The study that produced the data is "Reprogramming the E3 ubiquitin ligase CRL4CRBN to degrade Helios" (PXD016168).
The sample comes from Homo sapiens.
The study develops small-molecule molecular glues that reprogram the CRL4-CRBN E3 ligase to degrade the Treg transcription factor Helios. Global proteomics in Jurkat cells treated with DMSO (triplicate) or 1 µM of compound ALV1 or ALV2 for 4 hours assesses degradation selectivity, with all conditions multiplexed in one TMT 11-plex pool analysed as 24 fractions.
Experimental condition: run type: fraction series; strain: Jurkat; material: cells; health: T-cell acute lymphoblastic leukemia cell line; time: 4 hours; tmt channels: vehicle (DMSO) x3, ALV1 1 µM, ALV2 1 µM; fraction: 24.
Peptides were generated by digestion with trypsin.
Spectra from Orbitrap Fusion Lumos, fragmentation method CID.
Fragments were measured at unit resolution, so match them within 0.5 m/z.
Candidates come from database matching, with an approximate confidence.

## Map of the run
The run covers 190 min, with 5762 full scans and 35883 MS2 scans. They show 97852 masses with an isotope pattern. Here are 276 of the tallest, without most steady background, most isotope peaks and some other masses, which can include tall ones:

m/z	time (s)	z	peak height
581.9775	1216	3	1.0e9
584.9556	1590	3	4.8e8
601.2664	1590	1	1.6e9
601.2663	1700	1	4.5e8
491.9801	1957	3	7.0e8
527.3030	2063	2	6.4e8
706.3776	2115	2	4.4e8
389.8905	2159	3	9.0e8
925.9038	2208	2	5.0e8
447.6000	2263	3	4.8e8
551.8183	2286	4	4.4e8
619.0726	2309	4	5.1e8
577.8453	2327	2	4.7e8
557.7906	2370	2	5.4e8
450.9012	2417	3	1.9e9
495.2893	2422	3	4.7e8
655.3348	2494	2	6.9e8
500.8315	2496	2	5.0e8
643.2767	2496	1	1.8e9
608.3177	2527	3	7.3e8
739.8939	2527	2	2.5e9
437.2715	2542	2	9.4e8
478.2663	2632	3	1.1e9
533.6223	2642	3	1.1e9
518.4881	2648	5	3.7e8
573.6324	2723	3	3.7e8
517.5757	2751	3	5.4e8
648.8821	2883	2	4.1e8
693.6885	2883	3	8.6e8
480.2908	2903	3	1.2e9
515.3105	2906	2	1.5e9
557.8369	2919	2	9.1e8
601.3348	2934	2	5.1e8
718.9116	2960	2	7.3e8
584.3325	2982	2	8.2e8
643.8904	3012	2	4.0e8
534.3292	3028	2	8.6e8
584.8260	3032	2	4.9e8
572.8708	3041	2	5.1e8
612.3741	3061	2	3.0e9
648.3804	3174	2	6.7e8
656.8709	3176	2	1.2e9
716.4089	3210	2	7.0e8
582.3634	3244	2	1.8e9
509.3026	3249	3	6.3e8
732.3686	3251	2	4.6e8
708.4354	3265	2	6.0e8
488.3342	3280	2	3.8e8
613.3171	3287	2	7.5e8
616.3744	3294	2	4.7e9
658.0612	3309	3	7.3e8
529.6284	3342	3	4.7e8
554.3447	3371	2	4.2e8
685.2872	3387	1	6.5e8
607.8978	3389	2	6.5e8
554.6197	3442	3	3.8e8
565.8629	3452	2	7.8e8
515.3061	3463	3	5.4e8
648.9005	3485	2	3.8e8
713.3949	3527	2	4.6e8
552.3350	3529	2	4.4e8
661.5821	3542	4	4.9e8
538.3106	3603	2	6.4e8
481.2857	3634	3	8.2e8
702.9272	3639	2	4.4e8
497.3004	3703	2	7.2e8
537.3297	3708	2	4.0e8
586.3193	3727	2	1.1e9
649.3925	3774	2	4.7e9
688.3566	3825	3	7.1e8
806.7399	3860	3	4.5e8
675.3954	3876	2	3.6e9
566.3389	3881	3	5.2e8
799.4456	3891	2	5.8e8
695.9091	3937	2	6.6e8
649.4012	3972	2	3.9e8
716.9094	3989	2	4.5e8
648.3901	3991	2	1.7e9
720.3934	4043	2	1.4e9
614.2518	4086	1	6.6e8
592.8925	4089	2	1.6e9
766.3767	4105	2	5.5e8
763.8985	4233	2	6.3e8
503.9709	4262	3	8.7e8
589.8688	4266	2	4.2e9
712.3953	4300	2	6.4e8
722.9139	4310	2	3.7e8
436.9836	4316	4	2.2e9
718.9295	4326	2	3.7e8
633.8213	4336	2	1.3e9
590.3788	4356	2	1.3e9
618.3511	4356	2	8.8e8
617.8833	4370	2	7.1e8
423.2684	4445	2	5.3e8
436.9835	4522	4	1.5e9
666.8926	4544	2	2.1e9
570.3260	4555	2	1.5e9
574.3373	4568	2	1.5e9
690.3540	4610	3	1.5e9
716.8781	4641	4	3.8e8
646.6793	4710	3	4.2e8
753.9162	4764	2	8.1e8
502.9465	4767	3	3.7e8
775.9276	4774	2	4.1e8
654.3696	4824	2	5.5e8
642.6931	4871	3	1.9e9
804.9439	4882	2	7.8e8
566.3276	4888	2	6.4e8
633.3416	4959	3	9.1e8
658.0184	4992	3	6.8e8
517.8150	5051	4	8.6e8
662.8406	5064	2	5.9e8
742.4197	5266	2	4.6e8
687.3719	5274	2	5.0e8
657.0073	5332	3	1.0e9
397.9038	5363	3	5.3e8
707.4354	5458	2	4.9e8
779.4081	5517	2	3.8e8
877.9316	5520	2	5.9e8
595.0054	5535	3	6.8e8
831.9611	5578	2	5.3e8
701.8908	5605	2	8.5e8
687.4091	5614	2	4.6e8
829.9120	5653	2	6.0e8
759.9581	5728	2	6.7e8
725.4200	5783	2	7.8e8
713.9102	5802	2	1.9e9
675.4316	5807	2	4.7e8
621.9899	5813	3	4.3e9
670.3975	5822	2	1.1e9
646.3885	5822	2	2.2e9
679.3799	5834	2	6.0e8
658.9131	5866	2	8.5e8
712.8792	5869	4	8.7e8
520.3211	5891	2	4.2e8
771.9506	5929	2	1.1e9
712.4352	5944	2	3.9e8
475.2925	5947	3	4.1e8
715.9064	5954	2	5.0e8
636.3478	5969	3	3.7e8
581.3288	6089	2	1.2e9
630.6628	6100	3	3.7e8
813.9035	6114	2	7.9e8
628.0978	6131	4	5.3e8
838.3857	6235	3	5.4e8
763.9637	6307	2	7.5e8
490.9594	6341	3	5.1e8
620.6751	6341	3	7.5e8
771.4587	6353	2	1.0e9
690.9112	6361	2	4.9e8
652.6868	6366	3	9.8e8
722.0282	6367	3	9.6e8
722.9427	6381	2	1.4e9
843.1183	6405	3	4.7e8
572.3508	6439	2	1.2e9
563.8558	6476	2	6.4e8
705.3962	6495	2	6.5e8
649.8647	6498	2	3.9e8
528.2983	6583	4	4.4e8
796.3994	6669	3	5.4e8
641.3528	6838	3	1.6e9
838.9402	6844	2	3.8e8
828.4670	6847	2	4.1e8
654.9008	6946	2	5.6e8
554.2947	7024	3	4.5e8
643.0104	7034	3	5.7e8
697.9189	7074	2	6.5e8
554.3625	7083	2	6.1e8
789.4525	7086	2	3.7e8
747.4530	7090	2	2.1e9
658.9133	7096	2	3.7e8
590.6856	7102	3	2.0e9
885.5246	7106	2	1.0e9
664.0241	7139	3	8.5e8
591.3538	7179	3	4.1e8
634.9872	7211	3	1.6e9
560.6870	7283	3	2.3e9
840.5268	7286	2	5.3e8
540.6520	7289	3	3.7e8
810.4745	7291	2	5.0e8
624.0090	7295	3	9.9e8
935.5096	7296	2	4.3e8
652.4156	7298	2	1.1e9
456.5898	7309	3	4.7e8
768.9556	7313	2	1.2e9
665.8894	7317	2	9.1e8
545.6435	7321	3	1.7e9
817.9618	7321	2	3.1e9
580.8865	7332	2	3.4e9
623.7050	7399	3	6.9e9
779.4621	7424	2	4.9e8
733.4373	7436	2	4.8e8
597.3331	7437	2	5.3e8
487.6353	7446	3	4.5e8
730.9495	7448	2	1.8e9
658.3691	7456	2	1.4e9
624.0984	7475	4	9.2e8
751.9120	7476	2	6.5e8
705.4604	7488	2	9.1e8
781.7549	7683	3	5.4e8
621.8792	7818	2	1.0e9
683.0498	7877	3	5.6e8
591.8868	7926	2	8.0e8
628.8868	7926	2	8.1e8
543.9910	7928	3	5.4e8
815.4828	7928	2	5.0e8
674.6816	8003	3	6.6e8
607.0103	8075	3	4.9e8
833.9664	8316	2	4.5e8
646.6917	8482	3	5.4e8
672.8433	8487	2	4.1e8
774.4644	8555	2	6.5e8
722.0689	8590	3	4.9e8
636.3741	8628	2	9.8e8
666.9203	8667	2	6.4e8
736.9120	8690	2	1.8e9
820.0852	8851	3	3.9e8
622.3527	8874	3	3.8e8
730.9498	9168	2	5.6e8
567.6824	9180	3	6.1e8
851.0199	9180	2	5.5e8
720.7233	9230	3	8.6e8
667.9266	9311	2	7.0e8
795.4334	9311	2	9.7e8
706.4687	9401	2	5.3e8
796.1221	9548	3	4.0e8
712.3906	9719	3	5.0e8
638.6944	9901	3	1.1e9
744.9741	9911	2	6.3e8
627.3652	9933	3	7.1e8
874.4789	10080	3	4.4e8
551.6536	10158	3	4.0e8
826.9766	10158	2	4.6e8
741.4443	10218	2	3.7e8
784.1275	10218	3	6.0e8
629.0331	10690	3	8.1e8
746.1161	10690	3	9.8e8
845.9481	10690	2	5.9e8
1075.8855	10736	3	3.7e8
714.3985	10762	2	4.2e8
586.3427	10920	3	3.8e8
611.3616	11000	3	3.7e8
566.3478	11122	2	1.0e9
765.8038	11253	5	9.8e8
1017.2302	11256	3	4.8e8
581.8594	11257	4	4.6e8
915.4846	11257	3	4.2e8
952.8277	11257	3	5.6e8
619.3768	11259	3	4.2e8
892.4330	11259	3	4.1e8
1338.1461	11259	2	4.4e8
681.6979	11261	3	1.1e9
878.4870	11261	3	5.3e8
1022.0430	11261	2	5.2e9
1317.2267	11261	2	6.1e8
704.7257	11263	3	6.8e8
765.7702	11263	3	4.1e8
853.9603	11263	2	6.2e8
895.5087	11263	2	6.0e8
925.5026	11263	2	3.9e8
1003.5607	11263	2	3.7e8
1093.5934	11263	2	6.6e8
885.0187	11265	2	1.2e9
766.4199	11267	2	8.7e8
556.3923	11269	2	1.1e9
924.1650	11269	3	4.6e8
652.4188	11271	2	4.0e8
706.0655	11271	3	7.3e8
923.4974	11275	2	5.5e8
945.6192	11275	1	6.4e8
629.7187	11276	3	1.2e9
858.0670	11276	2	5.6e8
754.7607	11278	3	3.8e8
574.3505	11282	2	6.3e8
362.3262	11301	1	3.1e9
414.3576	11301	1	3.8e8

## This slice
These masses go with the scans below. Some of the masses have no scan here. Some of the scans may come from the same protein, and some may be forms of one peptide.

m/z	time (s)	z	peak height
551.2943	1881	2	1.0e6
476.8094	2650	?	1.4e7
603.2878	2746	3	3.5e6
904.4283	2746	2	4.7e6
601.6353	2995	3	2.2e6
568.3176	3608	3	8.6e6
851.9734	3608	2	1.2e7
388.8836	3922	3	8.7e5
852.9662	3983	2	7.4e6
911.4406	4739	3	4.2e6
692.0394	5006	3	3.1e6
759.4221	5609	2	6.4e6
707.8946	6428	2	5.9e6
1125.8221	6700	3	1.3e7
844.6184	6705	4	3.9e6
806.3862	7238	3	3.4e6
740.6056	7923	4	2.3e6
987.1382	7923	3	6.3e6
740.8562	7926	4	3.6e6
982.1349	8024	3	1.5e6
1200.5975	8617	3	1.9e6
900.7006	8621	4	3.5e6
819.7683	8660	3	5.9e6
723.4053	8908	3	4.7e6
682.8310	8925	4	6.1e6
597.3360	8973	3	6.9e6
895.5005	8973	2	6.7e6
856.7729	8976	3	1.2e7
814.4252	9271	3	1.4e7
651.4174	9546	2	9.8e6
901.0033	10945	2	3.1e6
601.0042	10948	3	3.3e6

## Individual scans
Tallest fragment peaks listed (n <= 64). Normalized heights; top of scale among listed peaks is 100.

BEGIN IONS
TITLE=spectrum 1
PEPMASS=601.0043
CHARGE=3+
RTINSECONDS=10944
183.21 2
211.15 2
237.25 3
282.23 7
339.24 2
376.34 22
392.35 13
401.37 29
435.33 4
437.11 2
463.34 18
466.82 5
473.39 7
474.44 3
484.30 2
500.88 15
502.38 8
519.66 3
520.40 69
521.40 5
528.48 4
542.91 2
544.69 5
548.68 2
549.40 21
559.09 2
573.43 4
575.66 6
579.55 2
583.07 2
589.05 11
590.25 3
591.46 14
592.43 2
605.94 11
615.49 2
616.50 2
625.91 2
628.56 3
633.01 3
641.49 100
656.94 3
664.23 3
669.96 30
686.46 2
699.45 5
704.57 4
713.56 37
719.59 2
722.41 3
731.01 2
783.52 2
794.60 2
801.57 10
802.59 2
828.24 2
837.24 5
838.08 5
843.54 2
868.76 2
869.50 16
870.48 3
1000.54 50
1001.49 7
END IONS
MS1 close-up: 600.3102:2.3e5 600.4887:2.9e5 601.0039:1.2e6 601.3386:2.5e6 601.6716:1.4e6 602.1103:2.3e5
Rank 1: (+229.16)-TDLYFMPLAGSK(+229.16) [secure, 99%]
Labelled peaks:
y1: 376.34
y2: 463.34
y3: 520.40
y4: 591.46
y6: 801.57
y6++: 401.37
y7++: 466.82
b4: 722.41
b5: 869.50
b6: 1000.54
b6++: 500.88
b7++: 549.40
b8++: 605.94
b9++: 641.49
b10++: 669.96
b11++: 713.56
y3-H2O: 502.38
y4-H2O: 573.43
y6-H2O: 783.52
y6-H2O++: 392.35
y3 13C: 521.40
y4 13C: 592.43
y6 13C: 802.59
b5 13C: 870.48
b6 13C: 1001.49

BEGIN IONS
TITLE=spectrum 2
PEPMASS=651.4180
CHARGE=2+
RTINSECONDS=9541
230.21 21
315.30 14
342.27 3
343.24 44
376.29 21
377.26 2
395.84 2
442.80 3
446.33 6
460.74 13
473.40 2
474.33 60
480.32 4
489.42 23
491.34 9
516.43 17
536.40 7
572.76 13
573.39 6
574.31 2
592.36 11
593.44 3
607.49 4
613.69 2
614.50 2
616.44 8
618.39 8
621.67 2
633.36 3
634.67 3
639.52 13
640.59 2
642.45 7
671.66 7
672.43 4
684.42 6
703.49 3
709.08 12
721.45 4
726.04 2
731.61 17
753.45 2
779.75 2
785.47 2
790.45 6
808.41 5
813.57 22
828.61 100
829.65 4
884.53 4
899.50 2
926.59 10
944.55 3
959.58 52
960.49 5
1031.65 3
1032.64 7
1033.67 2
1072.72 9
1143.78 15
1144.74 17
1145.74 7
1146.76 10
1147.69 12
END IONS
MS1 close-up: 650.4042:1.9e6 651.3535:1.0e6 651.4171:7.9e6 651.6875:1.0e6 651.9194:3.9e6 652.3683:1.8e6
Rank 1: (+229.16)-IMPLELK(+229.16) [secure, 99%]
Labelled peaks:
y1: 376.29
y2: 489.42
y3: 618.39
y4: 731.61
y5: 828.61
y6: 959.58
y6++: 480.32
b1: 343.24
b2: 474.33
b4: 684.42
b5: 813.57
b6: 926.59
a1: 315.30
a2: 446.33
a5: 785.47
p-H2O++: 642.45
y1 13C: 377.26
y5 13C: 829.65
y6 13C: 960.49

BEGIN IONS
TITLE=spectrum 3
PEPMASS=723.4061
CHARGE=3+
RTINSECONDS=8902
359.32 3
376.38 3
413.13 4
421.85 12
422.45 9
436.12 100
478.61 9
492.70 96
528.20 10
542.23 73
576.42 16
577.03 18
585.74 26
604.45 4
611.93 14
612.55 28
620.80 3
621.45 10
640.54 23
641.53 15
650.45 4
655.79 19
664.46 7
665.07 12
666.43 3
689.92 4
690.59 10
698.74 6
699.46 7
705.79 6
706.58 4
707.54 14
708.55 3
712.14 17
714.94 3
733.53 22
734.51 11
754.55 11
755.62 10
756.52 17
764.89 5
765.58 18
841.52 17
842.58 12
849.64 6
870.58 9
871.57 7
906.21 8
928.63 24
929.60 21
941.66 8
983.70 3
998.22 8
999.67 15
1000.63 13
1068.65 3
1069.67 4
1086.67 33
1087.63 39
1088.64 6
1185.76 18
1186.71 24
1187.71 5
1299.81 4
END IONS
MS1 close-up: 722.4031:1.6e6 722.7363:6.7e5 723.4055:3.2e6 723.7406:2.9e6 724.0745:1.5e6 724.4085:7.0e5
Rank 1: (+229.16)-LFNEHLVSASSNPALALR [secure, 99%]
Labelled peaks:
y3: 359.32
y6: 640.54
y7: 754.55
y8: 841.52
y9: 928.63
y10: 999.67
y11: 1086.67
y12: 1185.76
b3: 604.45
b4: 733.53
b5: 870.58
b5++: 436.12
b6: 983.70
b6++: 492.70
b7++: 542.23
b8++: 585.74
b10++: 664.46
y11-H2O: 1068.65
y11-NH3: 1069.67
b9-H2O++: 611.93
a3: 576.42
b4 13C: 734.51

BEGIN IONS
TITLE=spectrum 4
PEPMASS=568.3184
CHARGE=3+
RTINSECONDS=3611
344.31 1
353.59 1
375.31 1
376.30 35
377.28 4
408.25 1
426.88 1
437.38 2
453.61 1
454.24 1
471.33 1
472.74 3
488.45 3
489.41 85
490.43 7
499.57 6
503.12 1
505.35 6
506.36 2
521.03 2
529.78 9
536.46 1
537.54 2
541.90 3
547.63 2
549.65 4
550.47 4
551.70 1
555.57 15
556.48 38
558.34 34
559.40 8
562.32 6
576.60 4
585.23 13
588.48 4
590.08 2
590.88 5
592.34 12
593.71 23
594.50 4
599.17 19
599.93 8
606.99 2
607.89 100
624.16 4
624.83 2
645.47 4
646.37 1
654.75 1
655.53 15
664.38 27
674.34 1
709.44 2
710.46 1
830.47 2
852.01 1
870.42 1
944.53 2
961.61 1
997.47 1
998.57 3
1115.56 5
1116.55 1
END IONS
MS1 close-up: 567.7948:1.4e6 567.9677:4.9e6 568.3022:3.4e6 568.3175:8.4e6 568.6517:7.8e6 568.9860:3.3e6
Rank 1: (+229.16)-IDENENNGVLK(+229.16) [secure, 99%]
Labelled peaks:
y1: 376.30
y2: 489.41
y3: 588.48
y4: 645.47
b5: 830.47
b6++: 472.74
b7++: 529.78
b8: 1115.56
b8++: 558.34
b9++: 607.89
b10++: 664.38
b10-H2O++: 655.53
y1 13C: 377.28
y2 13C: 490.43
y4 13C: 646.37

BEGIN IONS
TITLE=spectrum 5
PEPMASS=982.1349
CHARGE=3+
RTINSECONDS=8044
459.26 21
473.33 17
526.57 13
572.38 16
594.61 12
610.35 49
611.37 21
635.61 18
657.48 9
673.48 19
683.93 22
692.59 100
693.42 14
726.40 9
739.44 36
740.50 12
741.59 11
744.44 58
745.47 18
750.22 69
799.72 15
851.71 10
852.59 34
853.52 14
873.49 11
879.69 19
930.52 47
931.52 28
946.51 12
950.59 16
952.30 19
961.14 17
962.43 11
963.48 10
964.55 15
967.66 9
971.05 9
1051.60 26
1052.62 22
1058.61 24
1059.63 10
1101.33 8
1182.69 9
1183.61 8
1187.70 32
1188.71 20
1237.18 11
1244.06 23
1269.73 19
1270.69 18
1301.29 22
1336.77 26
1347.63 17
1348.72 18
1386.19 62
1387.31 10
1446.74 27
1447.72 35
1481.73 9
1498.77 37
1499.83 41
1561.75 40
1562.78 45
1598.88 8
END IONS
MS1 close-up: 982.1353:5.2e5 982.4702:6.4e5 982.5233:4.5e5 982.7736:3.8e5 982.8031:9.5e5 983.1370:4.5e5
Rank 1: (+229.16)-NDITAWQEC(+57.02)VN(+0.98)NSMAQLEHQAVR [uncertain, 55%]; (+229.16)-NDITAWQEC(+57.02)VNNSMAQ(+0.98)LEHQAVR [outside chance, 20%]; (+229.16)-NDITAWQEC(+57.02)VNN(+0.98)SMAQLEHQAVR [outside chance, 15%]
Labelled peaks (first sequence):
y4: 473.33
y5: 610.35
y6: 739.44
y7: 852.59
y9: 1051.60
y9++: 526.57
y10: 1182.69
y11: 1269.73
y11++: 635.61
y12++: 692.59
y13: 1498.77
y13++: 750.22
y14++: 799.72
y15++: 879.69
y18++: 1101.33
y21++: 1244.06
y22++: 1301.29
b2: 459.26
b3: 572.38
b4: 673.48
b5: 744.44
b6: 930.52
b7: 1058.61
b9: 1347.63
b10: 1446.74
b11: 1561.75
y13-NH3: 1481.73
b5-H2O: 726.40
y5 13C: 611.37
y6 13C: 740.50
b5 13C: 745.47
y7 13C: 853.52
b6 13C: 931.52
y9 13C: 1052.62
b7 13C: 1059.63
y10 13C: 1183.61
y11 13C: 1270.69
b9 13C: 1348.72
y13 13C: 1499.83
b11 13C: 1562.78

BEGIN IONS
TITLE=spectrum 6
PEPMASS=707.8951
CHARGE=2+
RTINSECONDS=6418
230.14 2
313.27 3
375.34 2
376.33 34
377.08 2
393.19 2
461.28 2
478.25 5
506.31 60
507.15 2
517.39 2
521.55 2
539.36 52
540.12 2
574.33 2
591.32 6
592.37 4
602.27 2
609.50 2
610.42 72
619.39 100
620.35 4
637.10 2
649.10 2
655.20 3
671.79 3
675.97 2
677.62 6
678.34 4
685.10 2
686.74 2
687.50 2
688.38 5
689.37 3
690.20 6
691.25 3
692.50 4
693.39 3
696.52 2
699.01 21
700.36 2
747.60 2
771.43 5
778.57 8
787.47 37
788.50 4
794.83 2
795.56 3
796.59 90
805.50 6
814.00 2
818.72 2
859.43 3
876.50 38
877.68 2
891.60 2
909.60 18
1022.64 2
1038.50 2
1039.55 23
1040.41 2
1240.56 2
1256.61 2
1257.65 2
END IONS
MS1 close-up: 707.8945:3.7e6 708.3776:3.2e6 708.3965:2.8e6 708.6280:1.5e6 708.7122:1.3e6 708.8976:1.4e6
Rank 1: no reliable match

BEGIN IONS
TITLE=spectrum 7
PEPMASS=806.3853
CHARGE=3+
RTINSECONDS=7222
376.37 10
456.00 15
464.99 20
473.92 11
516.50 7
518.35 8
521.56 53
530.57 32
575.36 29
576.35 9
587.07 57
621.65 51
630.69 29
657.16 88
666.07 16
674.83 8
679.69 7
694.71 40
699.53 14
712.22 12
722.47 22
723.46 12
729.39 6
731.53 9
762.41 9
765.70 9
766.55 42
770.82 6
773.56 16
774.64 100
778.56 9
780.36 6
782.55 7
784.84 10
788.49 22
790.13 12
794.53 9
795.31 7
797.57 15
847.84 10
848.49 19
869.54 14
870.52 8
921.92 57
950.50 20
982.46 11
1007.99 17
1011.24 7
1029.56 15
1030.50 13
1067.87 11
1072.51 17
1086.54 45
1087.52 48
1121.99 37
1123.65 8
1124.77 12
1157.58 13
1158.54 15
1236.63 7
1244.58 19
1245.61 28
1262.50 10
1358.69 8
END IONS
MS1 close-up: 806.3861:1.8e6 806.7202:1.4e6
Rank 1: (+229.16)-SHSGSSSSLLSAGC(+57.02)FFGDEVR isolated at M+1 [secure, 99%]
Labelled peaks:
y4: 518.35
y5: 575.36
y6: 722.47
y7: 869.54
y8: 1029.56
y9: 1086.54
y10: 1157.58
y11: 1244.58
y12++: 679.69
b8++: 473.92
b9++: 530.57
b10++: 587.07
b11++: 630.69
b12++: 666.07
b13++: 694.71
b14++: 774.64
b15++: 847.84
b16++: 921.92
b20++: 1121.99
b11-H2O++: 621.65
b12-H2O++: 657.16
b14-H2O++: 765.70
y5 13C: 576.35
y6 13C: 723.46
y7 13C: 870.52

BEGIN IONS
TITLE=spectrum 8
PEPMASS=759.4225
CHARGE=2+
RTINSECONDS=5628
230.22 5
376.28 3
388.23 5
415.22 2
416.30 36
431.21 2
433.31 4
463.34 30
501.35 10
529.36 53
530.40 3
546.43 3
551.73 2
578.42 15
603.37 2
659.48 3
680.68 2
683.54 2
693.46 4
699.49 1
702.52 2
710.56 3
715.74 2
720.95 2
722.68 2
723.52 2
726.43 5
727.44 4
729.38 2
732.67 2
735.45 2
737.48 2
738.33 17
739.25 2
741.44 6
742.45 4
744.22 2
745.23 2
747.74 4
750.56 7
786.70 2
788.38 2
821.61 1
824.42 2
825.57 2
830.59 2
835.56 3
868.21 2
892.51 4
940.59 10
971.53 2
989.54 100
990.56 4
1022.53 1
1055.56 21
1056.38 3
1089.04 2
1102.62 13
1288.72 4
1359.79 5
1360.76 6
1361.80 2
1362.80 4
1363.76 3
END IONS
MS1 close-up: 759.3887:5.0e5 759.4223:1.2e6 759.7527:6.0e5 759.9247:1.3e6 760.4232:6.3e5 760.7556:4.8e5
Rank 1: (+229.16)-WIPGAADDSK(+229.16) [secure, 99%]
Labelled peaks:
y1: 376.28
y2: 463.34
y3: 578.42
y4: 693.46
y6: 835.56
y7: 892.51
y8: 989.54
y9: 1102.62
b1: 416.30
b2: 529.36
b6: 825.57
b7: 940.59
b8: 1055.56
y8-H2O: 971.53
a1: 388.23
a2: 501.35
a5: 726.43
p-H2O++: 750.56
b2 13C: 530.40
y8 13C: 990.56
b8 13C: 1056.38

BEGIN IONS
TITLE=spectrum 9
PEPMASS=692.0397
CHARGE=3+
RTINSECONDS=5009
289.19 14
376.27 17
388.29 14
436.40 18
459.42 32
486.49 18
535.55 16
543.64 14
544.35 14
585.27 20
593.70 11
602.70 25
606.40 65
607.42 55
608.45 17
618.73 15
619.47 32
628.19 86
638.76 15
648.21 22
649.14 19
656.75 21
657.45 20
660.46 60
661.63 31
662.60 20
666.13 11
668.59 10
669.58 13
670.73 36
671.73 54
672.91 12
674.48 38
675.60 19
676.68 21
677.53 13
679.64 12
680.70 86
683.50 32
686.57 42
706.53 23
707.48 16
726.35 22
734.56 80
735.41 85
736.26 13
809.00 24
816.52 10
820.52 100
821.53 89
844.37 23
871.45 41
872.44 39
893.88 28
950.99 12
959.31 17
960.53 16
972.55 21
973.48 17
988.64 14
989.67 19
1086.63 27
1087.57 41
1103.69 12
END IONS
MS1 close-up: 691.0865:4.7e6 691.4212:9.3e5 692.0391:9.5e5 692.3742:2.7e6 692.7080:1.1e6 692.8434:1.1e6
Rank 1: (+229.16)-TIYVNPANTHQFAVGGR [secure, 99%]
Labelled peaks:
y3: 289.19
y4: 388.29
y5: 459.42
y6: 606.40
y8: 871.45
y8++: 436.40
y9: 972.55
y10: 1086.63
y12++: 628.19
b4: 706.53
b5: 820.52
b7: 988.64
b9++: 602.70
b10++: 670.73
b14++: 893.88
y14++ or y7: 734.56
y9 13C: 973.48

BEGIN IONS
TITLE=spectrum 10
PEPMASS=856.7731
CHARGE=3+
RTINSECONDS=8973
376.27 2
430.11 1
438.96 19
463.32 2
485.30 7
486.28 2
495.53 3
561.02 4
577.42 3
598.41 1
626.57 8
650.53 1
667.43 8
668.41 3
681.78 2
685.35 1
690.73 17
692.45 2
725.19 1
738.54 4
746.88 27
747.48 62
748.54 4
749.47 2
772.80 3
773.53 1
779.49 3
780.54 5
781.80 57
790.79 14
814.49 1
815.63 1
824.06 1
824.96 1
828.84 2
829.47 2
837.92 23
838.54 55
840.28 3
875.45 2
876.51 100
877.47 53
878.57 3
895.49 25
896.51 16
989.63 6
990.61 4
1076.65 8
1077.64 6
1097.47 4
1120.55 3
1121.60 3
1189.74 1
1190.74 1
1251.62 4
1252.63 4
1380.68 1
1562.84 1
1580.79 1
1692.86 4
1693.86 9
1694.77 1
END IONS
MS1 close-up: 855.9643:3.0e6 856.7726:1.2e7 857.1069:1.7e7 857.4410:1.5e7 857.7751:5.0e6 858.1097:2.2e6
Rank 1: (+229.16)-NTSTDFPQMQLSLPSDNSK(+229.16) [secure, 99%]
Labelled peaks:
y1: 376.27
y2: 463.32
y3: 577.42
y4: 692.45
y5: 779.49
y6: 876.51
y6++: 438.96
y7: 989.63
y7++: 495.53
y8: 1076.65
y9: 1189.74
b6: 895.49
b8: 1120.55
b9: 1251.62
b9++: 626.57
b10++: 690.73
b11++: 746.88
b12++: 790.79
b13: 1692.86
b12-H2O++: 781.80
y13++ or b13-H2O++: 837.92
y6 13C: 877.47
b6 13C: 896.51
y7 13C: 990.61
y8 13C: 1077.64
b9 13C: 1252.63

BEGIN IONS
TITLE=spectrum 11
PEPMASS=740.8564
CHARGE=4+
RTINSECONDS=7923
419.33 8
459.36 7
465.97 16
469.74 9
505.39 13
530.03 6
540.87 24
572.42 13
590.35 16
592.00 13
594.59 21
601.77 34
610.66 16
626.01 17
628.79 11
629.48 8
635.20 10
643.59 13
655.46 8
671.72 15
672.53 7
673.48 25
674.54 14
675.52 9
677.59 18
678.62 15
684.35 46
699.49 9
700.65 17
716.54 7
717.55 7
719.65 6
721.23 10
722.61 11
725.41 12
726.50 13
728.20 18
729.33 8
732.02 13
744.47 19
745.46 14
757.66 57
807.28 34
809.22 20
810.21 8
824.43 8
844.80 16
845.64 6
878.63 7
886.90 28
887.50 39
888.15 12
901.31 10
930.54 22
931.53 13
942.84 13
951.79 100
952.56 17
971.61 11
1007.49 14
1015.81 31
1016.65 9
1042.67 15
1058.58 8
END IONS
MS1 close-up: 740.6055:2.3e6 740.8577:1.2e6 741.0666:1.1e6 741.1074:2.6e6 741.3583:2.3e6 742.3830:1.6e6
Rank 1: (+229.16)-NDITAWQEC(+57.02)VNNSM(+15.99)AQLEHQAVR isolated at M+1 [probable, 95%]
Labelled peaks:
y11++: 643.59
y12++: 700.65
y13++: 757.66
y14++: 807.28
y15++: 886.90
y16++: 951.79
y17++: 1015.81
b2: 459.36
b3: 572.42
b4: 673.48
b5: 744.47
b6: 930.54
b7: 1058.58
b4-H2O: 655.46
b5-H2O: 726.50
a5: 716.54
b4 13C: 674.54
b6 13C: 931.53

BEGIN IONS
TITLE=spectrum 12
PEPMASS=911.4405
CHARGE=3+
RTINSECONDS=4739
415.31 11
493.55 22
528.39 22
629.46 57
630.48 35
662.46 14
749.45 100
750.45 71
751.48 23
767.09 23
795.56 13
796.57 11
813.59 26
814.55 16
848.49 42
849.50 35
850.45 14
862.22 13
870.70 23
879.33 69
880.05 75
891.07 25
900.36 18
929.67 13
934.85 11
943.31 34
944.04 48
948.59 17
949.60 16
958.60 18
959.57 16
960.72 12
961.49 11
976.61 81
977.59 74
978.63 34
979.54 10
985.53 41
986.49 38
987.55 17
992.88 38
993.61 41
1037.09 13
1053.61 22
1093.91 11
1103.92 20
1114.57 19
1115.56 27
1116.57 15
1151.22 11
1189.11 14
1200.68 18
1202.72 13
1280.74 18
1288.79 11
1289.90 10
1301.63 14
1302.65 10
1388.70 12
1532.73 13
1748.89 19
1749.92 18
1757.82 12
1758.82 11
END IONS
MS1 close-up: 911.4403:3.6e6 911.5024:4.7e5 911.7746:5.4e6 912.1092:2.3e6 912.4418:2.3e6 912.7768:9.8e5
Rank 1: (+229.16)-QGITPSYPQGSSWEHVSNNVC(+57.02)R [probable, 90%]
Labelled peaks:
y5: 662.46
y6: 749.45
y7: 848.49
y8: 985.53
y8++: 493.55
y9: 1114.57
y15++: 879.33
b2: 415.31
b3: 528.39
b4: 629.46
b6: 813.59
b7: 976.61
b15++: 943.31
b16++: 992.88
b6-H2O: 795.56
b7-H2O: 958.60
a7: 948.59
b6 13C: 814.55

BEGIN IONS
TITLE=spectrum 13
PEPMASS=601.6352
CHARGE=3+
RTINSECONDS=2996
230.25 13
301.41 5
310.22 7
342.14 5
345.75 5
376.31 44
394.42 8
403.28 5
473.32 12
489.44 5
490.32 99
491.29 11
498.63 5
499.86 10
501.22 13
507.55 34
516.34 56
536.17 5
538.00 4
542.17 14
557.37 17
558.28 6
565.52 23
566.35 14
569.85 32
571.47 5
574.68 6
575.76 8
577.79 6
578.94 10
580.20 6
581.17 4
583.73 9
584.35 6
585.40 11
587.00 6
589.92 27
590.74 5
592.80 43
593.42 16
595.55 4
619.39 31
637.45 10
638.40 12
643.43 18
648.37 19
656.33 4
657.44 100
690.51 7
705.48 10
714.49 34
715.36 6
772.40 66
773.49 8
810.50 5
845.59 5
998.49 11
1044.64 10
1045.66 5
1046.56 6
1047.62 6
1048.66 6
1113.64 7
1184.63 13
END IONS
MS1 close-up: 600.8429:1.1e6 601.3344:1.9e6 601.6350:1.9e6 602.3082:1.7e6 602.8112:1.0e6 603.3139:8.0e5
Rank 1: LTWHAYPEDAENK(+229.16) [secure, 99%]
Labelled peaks:
y1: 376.31
y2: 490.32
y3: 619.39
y3++: 310.22
y4: 690.51
y4++: 345.75
y5++: 403.28
y7++: 516.34
y12++: 845.59
b6: 772.40
b8: 998.49
b8++: 499.86
b9: 1113.64
b9++: 557.37
b10: 1184.63
b10++: 592.80
b11++: 657.44
b12++: 714.49
y2-NH3: 473.32
b10-H2O++: 583.73
b11-H2O++: 648.37
b12-H2O++: 705.48
y2 13C: 491.29
b6 13C: 773.49

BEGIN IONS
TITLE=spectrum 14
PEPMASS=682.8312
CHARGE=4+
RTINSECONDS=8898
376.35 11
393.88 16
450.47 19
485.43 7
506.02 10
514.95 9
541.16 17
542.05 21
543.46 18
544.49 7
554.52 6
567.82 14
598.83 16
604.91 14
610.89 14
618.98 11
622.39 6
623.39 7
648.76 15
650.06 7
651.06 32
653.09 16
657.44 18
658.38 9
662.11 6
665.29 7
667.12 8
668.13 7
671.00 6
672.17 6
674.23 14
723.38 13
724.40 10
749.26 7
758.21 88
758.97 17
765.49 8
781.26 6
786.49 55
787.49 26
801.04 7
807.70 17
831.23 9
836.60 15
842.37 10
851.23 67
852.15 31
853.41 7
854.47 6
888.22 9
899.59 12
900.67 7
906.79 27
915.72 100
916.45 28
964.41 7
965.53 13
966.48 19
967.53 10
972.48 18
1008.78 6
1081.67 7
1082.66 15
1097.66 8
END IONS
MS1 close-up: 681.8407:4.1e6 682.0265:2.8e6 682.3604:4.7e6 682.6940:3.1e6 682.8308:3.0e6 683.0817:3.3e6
Rank 1: (+229.16)-SLLNEIESVYDEHQEQHSEGR [secure, 99%]
Labelled peaks:
y7: 842.37
y9++: 554.52
y10++: 618.98
y12++: 758.21
y13++: 807.70
y14++: 851.23
y14+++: 567.82
y15++: 915.72
b3: 543.46
b4: 657.44
b5: 786.49
b6: 899.59
b15++: 1008.78
b8-H2O: 1097.66
b3 13C: 544.49
b4 13C: 658.38
b5 13C: 787.49
b6 13C: 900.67

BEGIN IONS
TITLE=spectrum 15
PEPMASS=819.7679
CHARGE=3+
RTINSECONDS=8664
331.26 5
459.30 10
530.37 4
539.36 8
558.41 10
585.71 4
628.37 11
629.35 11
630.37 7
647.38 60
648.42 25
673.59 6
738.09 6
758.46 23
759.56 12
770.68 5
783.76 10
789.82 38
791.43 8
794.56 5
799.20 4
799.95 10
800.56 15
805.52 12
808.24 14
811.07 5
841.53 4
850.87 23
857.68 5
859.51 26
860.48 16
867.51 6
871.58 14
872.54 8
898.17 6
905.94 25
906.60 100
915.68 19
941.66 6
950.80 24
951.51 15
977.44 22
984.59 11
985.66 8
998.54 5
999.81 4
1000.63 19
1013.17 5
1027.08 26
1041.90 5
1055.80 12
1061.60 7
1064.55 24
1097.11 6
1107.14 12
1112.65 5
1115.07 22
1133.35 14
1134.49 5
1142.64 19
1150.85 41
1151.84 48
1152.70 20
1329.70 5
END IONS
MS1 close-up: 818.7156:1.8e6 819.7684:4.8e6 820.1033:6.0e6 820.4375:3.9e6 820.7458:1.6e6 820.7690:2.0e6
Rank 1: (+229.16)-TQVAELLQGC(+57.02)LRPDAAVC(+57.02)AR [secure, 99%]
Labelled peaks:
y6: 647.38
y8: 859.51
y12++: 673.59
y15++: 850.87
y17++: 950.80
b1: 331.26
b2: 459.30
b3: 558.41
b5: 758.46
b6: 871.58
b7: 984.59
b8: 1112.65
b10: 1329.70
b12++: 799.95
b16++: 977.44
y9-NH3: 998.54
b9-H2O: 1151.84
b19-H2O++: 1133.35
a3: 530.37
b14++ or y16-H2O++: 905.94
y6 13C: 648.42
b5 13C: 759.56
y8 13C: 860.48
b6 13C: 872.54
b7 13C: 985.66

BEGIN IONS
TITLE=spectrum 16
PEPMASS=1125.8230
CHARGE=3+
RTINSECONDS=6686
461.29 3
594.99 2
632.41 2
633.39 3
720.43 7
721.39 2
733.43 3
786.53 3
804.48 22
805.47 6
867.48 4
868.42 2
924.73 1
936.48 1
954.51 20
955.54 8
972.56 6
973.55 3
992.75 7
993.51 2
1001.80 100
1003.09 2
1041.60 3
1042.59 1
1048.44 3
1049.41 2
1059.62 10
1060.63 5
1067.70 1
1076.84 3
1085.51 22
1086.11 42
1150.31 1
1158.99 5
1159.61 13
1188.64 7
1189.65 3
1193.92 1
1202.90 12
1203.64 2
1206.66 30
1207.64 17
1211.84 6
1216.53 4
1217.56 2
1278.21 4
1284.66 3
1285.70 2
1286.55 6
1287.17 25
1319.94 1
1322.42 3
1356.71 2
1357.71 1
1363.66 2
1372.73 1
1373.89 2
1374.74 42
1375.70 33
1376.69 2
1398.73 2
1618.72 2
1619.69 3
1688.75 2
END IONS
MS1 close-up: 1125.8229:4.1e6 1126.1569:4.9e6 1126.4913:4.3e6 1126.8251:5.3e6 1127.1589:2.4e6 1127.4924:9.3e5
Rank 1: (+229.16)-ADTDTAPASFPAPGC(+57.02)C(+57.02)ENC(+57.02)GISFSGDGTQR [secure, 99%]
Labelled peaks:
y4: 461.29
y6: 633.39
y7: 720.43
y8: 867.48
y9: 954.51
y12: 1284.66
y13: 1398.73
y18++: 1001.80
y20++: 1085.51
y21++: 1158.99
y24++: 1286.55
y25++: 1322.42
b4: 632.41
b5: 733.43
b6: 804.48
b8: 972.56
b9: 1059.62
b10: 1206.66
b12: 1374.74
b21++: 1211.84
b6-H2O: 786.53
b9-H2O: 1041.60
b10-H2O: 1188.64
b12-H2O: 1356.71
y22++ or b21-H2O++: 1202.90
y7 13C: 721.39
b6 13C: 805.47
y8 13C: 868.42
y9 13C: 955.54
b8 13C: 973.55
b9-H2O 13C: 1042.59
b9 13C: 1060.63
b10-H2O 13C: 1189.65
b10 13C: 1207.64
b12-H2O 13C: 1357.71
b12 13C: 1375.70

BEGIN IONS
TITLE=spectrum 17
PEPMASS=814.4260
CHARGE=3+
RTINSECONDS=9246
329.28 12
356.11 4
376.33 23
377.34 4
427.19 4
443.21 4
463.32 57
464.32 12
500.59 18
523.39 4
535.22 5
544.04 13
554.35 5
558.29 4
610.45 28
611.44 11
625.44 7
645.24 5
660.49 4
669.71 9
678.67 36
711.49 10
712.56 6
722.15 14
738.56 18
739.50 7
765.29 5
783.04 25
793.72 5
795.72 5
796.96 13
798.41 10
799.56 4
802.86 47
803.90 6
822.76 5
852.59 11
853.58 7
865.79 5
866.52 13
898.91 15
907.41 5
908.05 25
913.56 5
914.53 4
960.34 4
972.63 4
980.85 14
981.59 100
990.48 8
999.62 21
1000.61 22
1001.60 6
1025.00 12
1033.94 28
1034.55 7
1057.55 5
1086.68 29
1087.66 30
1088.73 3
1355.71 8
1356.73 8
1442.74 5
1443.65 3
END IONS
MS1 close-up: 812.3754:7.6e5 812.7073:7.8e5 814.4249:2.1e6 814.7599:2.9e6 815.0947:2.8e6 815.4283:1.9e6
Rank 1: (+229.16)-VPQALNFSPEESDSTFSK(+229.16) [secure, 99%]
Labelled peaks:
y1: 376.33
y2: 463.32
y3: 610.45
y4: 711.49
y5: 798.41
y6: 913.56
y7: 1000.61
y10: 1355.71
y10++: 678.67
y11: 1442.74
y11++: 722.15
y12++: 795.72
b1: 329.28
b3: 554.35
b4: 625.44
b5: 738.56
b7: 999.62
b8: 1086.68
b8++: 544.04
b17++: 1033.94
b7++ or y7++: 500.59
b6 or y13++: 852.59
y1 13C: 377.34
y2 13C: 464.32
y3 13C: 611.44
b5 13C: 739.50
y5 13C: 799.56
y6 13C: 914.53
y7 13C: 1001.60
y10 13C: 1356.73
y11 13C: 1443.65

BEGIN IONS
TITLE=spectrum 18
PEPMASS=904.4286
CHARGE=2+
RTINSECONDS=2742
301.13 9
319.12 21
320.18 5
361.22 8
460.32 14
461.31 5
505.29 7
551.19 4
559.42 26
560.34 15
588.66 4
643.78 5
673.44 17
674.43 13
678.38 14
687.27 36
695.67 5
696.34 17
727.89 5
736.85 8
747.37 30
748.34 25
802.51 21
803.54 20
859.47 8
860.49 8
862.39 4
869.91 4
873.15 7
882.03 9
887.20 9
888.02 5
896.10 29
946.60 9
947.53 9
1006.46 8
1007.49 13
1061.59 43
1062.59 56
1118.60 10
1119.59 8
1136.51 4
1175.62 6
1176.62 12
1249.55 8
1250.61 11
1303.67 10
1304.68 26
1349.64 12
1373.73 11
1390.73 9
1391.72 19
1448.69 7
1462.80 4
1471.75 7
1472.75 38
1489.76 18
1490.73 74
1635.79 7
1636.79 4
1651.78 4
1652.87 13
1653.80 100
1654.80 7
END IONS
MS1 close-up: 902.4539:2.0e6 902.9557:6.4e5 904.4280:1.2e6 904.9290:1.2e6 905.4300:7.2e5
Rank 1: (+229.16)-MVVNEGSDGGQSVYH [secure, 99%]
Labelled peaks:
y2: 319.12
y4: 505.29
y7: 747.37
y8: 862.39
y10: 1006.46
y12: 1249.55
b1: 361.22
b2: 460.32
b3: 559.42
b4: 673.44
b5: 802.51
b6: 859.47
b7: 946.60
b8: 1061.59
b9: 1118.60
b10: 1175.62
b11: 1303.67
b12: 1390.73
b13: 1489.76
b14: 1652.87
y2-H2O: 301.13
b12-NH3: 1373.73
b13-H2O: 1471.75
b13-NH3: 1472.75
b14-NH3: 1635.79
b2 13C: 461.31
b9 13C: 1119.59
b14-NH3 13C: 1636.79

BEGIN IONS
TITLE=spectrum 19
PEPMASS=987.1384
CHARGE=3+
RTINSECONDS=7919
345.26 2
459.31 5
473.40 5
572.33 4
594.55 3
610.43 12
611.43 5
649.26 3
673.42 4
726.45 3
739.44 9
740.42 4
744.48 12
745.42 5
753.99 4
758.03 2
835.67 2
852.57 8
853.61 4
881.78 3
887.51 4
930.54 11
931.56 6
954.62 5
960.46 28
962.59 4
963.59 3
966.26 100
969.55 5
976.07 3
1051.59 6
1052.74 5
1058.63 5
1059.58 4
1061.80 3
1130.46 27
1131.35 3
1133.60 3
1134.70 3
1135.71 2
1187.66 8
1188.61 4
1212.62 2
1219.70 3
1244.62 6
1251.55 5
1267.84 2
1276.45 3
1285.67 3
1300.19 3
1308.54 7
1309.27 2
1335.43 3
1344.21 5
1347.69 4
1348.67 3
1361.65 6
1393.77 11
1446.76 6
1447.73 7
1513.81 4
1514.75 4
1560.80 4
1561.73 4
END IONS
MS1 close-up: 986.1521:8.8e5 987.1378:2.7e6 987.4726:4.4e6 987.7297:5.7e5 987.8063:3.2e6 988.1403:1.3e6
Rank 1: (+229.16)-NDITAWQEC(+57.02)VNNSM(+15.99)AQLEHQAVR [secure, 99%]
Labelled peaks:
y3: 345.26
y4: 473.40
y5: 610.43
y6: 739.44
y7: 852.57
y9: 1051.59
y11: 1285.67
y13: 1513.81
b2: 459.31
b3: 572.33
b4: 673.42
b5: 744.48
b6: 930.54
b7: 1058.63
b8: 1187.66
b9: 1347.69
b10: 1446.76
b11: 1560.80
y8-H2O: 962.59
b5-H2O: 726.45
y5 13C: 611.43
y6 13C: 740.42
b5 13C: 745.42
y7 13C: 853.61
b6 13C: 931.56
y9 13C: 1052.74
b7 13C: 1059.58
b8 13C: 1188.61
b9 13C: 1348.67
b10 13C: 1447.73
y13 13C: 1514.75
b11 13C: 1561.73

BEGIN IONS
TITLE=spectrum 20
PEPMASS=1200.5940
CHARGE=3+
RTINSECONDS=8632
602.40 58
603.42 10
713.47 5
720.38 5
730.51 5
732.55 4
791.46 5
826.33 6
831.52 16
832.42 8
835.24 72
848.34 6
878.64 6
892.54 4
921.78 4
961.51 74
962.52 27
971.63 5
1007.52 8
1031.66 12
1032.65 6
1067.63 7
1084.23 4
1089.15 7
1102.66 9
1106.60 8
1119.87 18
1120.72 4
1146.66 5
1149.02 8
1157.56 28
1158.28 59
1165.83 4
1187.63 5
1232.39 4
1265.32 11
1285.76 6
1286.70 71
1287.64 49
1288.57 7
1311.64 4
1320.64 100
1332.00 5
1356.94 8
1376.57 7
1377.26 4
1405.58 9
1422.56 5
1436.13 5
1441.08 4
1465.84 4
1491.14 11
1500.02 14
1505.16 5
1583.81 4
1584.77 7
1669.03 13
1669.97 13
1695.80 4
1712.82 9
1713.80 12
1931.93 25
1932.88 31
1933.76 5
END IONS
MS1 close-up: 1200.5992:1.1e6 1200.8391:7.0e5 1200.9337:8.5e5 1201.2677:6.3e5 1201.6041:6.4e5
Rank 1: (+229.16)-SC(+57.02)DGAAGLPEVPAESSSSPPGSEVASLTQPEK(+229.16) [secure, 99%]
Labelled peaks:
y3: 602.40
y4: 730.51
y5: 831.52
y7: 1031.66
y8: 1102.66
y14: 1669.03
y14++: 835.24
y15++: 878.64
y21++: 1157.56
y24++: 1320.64
y26++: 1405.58
y27++: 1441.08
b5: 720.38
b6: 791.46
b7: 848.34
b8: 961.51
b10: 1187.63
b11: 1286.70
b14: 1583.81
b18: 1931.93
b29++: 1500.02
y4-NH3: 713.47
y3 13C: 603.42
y5 13C: 832.42
b8 13C: 962.52
y7 13C: 1032.65
b11 13C: 1287.64
y14 13C: 1669.97
b18 13C: 1932.88

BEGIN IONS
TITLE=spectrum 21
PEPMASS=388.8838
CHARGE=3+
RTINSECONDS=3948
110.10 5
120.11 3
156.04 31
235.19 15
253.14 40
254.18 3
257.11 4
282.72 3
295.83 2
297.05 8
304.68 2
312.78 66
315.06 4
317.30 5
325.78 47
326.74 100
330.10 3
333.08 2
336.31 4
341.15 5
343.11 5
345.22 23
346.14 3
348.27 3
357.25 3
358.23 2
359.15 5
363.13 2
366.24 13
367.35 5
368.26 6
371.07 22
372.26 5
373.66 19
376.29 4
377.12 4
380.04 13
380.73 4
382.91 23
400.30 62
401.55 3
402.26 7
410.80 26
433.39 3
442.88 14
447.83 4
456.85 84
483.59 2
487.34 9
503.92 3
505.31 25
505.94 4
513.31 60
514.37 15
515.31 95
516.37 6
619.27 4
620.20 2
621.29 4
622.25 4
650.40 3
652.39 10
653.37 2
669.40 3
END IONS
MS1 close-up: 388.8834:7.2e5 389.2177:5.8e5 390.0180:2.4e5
Rank 1: (+229.16)-DGLHFLPH [secure, 99%]
Labelled peaks:
y1: 156.04
y2: 253.14
y3: 366.24
y4: 513.31
y5: 650.40
y5++: 325.78
y7++: 410.80
b1: 345.22
b2: 402.26
b3: 515.31
b4: 652.39
b4++: 326.74
b5++: 400.30
b6++: 456.85
b7++: 505.31
y2-H2O: 235.19
y3-H2O: 348.27
a3: 487.34
H immonium: 110.10
F immonium: 120.11
y4 13C: 514.37
b3 13C: 516.37
b4 13C: 653.37

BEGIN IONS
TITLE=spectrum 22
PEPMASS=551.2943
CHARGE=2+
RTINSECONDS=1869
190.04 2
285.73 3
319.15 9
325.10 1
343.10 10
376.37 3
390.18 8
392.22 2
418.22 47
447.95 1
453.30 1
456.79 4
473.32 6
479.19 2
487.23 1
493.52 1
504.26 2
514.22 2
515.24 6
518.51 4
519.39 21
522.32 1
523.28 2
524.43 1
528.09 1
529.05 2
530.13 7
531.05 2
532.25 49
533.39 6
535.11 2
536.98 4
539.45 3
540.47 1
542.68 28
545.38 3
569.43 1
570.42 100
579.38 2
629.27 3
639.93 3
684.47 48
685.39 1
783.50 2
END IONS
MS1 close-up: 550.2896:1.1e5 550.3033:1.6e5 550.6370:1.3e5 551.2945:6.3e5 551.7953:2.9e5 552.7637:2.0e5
Rank 1: (+42.01)-M(+15.99)EVNPPK(+229.16) [secure, 99%]
Labelled peaks:
y1: 376.37
y2: 473.32
y3: 570.42
y4: 684.47
y4++: 343.10
y6++: 456.79
b1: 190.04
b2: 319.15
b3: 418.22
b4: 532.25
b5: 629.27
b4-H2O: 514.22
b4-NH3: 515.24
a3: 390.18
a4: 504.26
b4 13C: 533.39
y4 13C: 685.39

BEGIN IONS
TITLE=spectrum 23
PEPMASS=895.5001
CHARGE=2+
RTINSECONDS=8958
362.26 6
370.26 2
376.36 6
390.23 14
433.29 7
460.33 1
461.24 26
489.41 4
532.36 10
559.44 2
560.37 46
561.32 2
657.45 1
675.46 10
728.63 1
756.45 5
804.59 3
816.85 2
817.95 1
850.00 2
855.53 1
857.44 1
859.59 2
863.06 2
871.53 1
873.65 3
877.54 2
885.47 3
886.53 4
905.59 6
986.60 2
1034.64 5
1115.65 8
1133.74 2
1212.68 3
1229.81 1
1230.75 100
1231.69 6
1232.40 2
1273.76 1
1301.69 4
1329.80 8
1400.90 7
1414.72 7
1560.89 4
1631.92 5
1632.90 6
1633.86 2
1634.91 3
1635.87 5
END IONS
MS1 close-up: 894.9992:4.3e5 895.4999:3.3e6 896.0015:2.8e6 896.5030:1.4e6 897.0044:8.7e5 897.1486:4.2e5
Rank 1: (+229.16)-C(+57.02)AVPVETEWLK(+229.16) [secure, 99%]
Labelled peaks:
y1: 376.36
y2: 489.41
y3: 675.46
y4: 804.59
y5: 905.59
y6: 1034.64
y7: 1133.74
y8: 1230.75
y9: 1329.80
y10: 1400.90
b1: 390.23
b2: 461.24
b3: 560.37
b5: 756.45
b6: 885.47
b7: 986.60
b8: 1115.65
b9: 1301.69
b10: 1414.72
y8-H2O: 1212.68
a1: 362.26
a2: 433.29
a3: 532.36
p-H2O++: 886.53
b3 13C: 561.32
y8 13C: 1231.69

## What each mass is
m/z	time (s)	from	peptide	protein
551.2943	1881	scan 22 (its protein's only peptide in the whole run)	(+42.01)-M(+15.99)EVNPPK(+229.16)	TRAPPC13 (rests on one peptide)
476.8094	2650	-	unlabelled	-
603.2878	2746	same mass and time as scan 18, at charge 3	(+229.16)-MVVNEGSDGGQSVYH	HINT1
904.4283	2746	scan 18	(+229.16)-MVVNEGSDGGQSVYH	HINT1
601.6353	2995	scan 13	LTWHAYPEDAENK(+229.16)	CBX5
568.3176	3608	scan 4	(+229.16)-IDENENNGVLK(+229.16)	DCAF8
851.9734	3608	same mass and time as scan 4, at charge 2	(+229.16)-IDENENNGVLK(+229.16)	DCAF8
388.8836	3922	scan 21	(+229.16)-DGLHFLPH	CCDC88A
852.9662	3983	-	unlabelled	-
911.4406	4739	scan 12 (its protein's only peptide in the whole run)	(+229.16)-QGITPSYPQGSSWEHVSNNVC(+57.02)R	TECPR1 (rests on one peptide)
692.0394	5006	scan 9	(+229.16)-TIYVNPANTHQFAVGGR	DCAF8
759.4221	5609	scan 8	(+229.16)-WIPGAADDSK(+229.16)	AHCTF1
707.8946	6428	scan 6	unlabelled	-
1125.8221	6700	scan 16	(+229.16)-ADTDTAPASFPAPGC(+57.02)C(+57.02)ENC(+57.02)GISFSGDGTQR	MBD1
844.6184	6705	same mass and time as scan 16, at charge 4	(+229.16)-ADTDTAPASFPAPGC(+57.02)C(+57.02)ENC(+57.02)GISFSGDGTQR	MBD1
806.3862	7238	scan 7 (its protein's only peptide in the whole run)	(+229.16)-SHSGSSSSLLSAGC(+57.02)FFGDEVR isolated at M+1	TECPR1 (rests on one peptide)
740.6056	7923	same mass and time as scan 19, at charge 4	(+229.16)-NDITAWQEC(+57.02)VNNSM(+15.99)AQLEHQAVR	BCAS2
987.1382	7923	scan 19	(+229.16)-NDITAWQEC(+57.02)VNNSM(+15.99)AQLEHQAVR	BCAS2
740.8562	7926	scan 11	(+229.16)-NDITAWQEC(+57.02)VNNSM(+15.99)AQLEHQAVR isolated at M+1	BCAS2
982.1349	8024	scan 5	(+229.16)-NDITAWQEC(+57.02)VN(+0.98)NSMAQLEHQAVR (site uncertain)	BCAS2
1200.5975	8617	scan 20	(+229.16)-SC(+57.02)DGAAGLPEVPAESSSSPPGSEVASLTQPEK(+229.16)	KANK2
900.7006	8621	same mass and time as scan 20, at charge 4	(+229.16)-SC(+57.02)DGAAGLPEVPAESSSSPPGSEVASLTQPEK(+229.16)	KANK2
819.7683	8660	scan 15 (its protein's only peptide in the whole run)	(+229.16)-TQVAELLQGC(+57.02)LRPDAAVC(+57.02)AR	NLRC3 (rests on one peptide)
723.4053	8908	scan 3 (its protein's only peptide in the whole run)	(+229.16)-LFNEHLVSASSNPALALR	SZT2 (rests on one peptide)
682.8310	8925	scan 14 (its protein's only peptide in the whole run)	(+229.16)-SLLNEIESVYDEHQEQHSEGR	SIN3B (rests on one peptide)
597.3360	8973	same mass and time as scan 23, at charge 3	(+229.16)-C(+57.02)AVPVETEWLK(+229.16)	AHCTF1
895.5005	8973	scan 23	(+229.16)-C(+57.02)AVPVETEWLK(+229.16)	AHCTF1
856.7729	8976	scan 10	(+229.16)-NTSTDFPQMQLSLPSDNSK(+229.16)	DNA2
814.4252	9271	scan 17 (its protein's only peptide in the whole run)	(+229.16)-VPQALNFSPEESDSTFSK(+229.16)	GTSE1 (rests on one peptide)
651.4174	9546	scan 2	(+229.16)-IMPLELK(+229.16)	DNA2
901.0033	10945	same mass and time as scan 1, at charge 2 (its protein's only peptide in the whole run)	(+229.16)-TDLYFMPLAGSK(+229.16)	RERE (rests on one peptide)
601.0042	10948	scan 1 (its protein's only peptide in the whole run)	(+229.16)-TDLYFMPLAGSK(+229.16)	RERE (rests on one peptide)

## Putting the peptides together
- Scans 2 and 10: 2 peptides of DNA replication ATP-dependent helicase/nuclease DNA2 (DNA2, P51530). These scans cover residues 228-246 and 294-300 of its 1060 residues.
- Scans 4 and 9: 2 peptides of DDB1- and CUL4-associated factor 8 (DCAF8, Q5TAQ9). These scans cover residues 336-352 and 364-374 of its 597 residues.
- Scans 7 and 12: 2 peptides of Tectonin beta-propeller repeat-containing protein 1 (TECPR1, Q7Z6L1). These scans cover residues 384-404 and 1059-1080 of its 1165 residues.
- Scans 8 and 23: 2 peptides of Protein ELYS (AHCTF1, Q8WYP5). These scans cover residues 1242-1251 and 1261-1271 of its 2266 residues.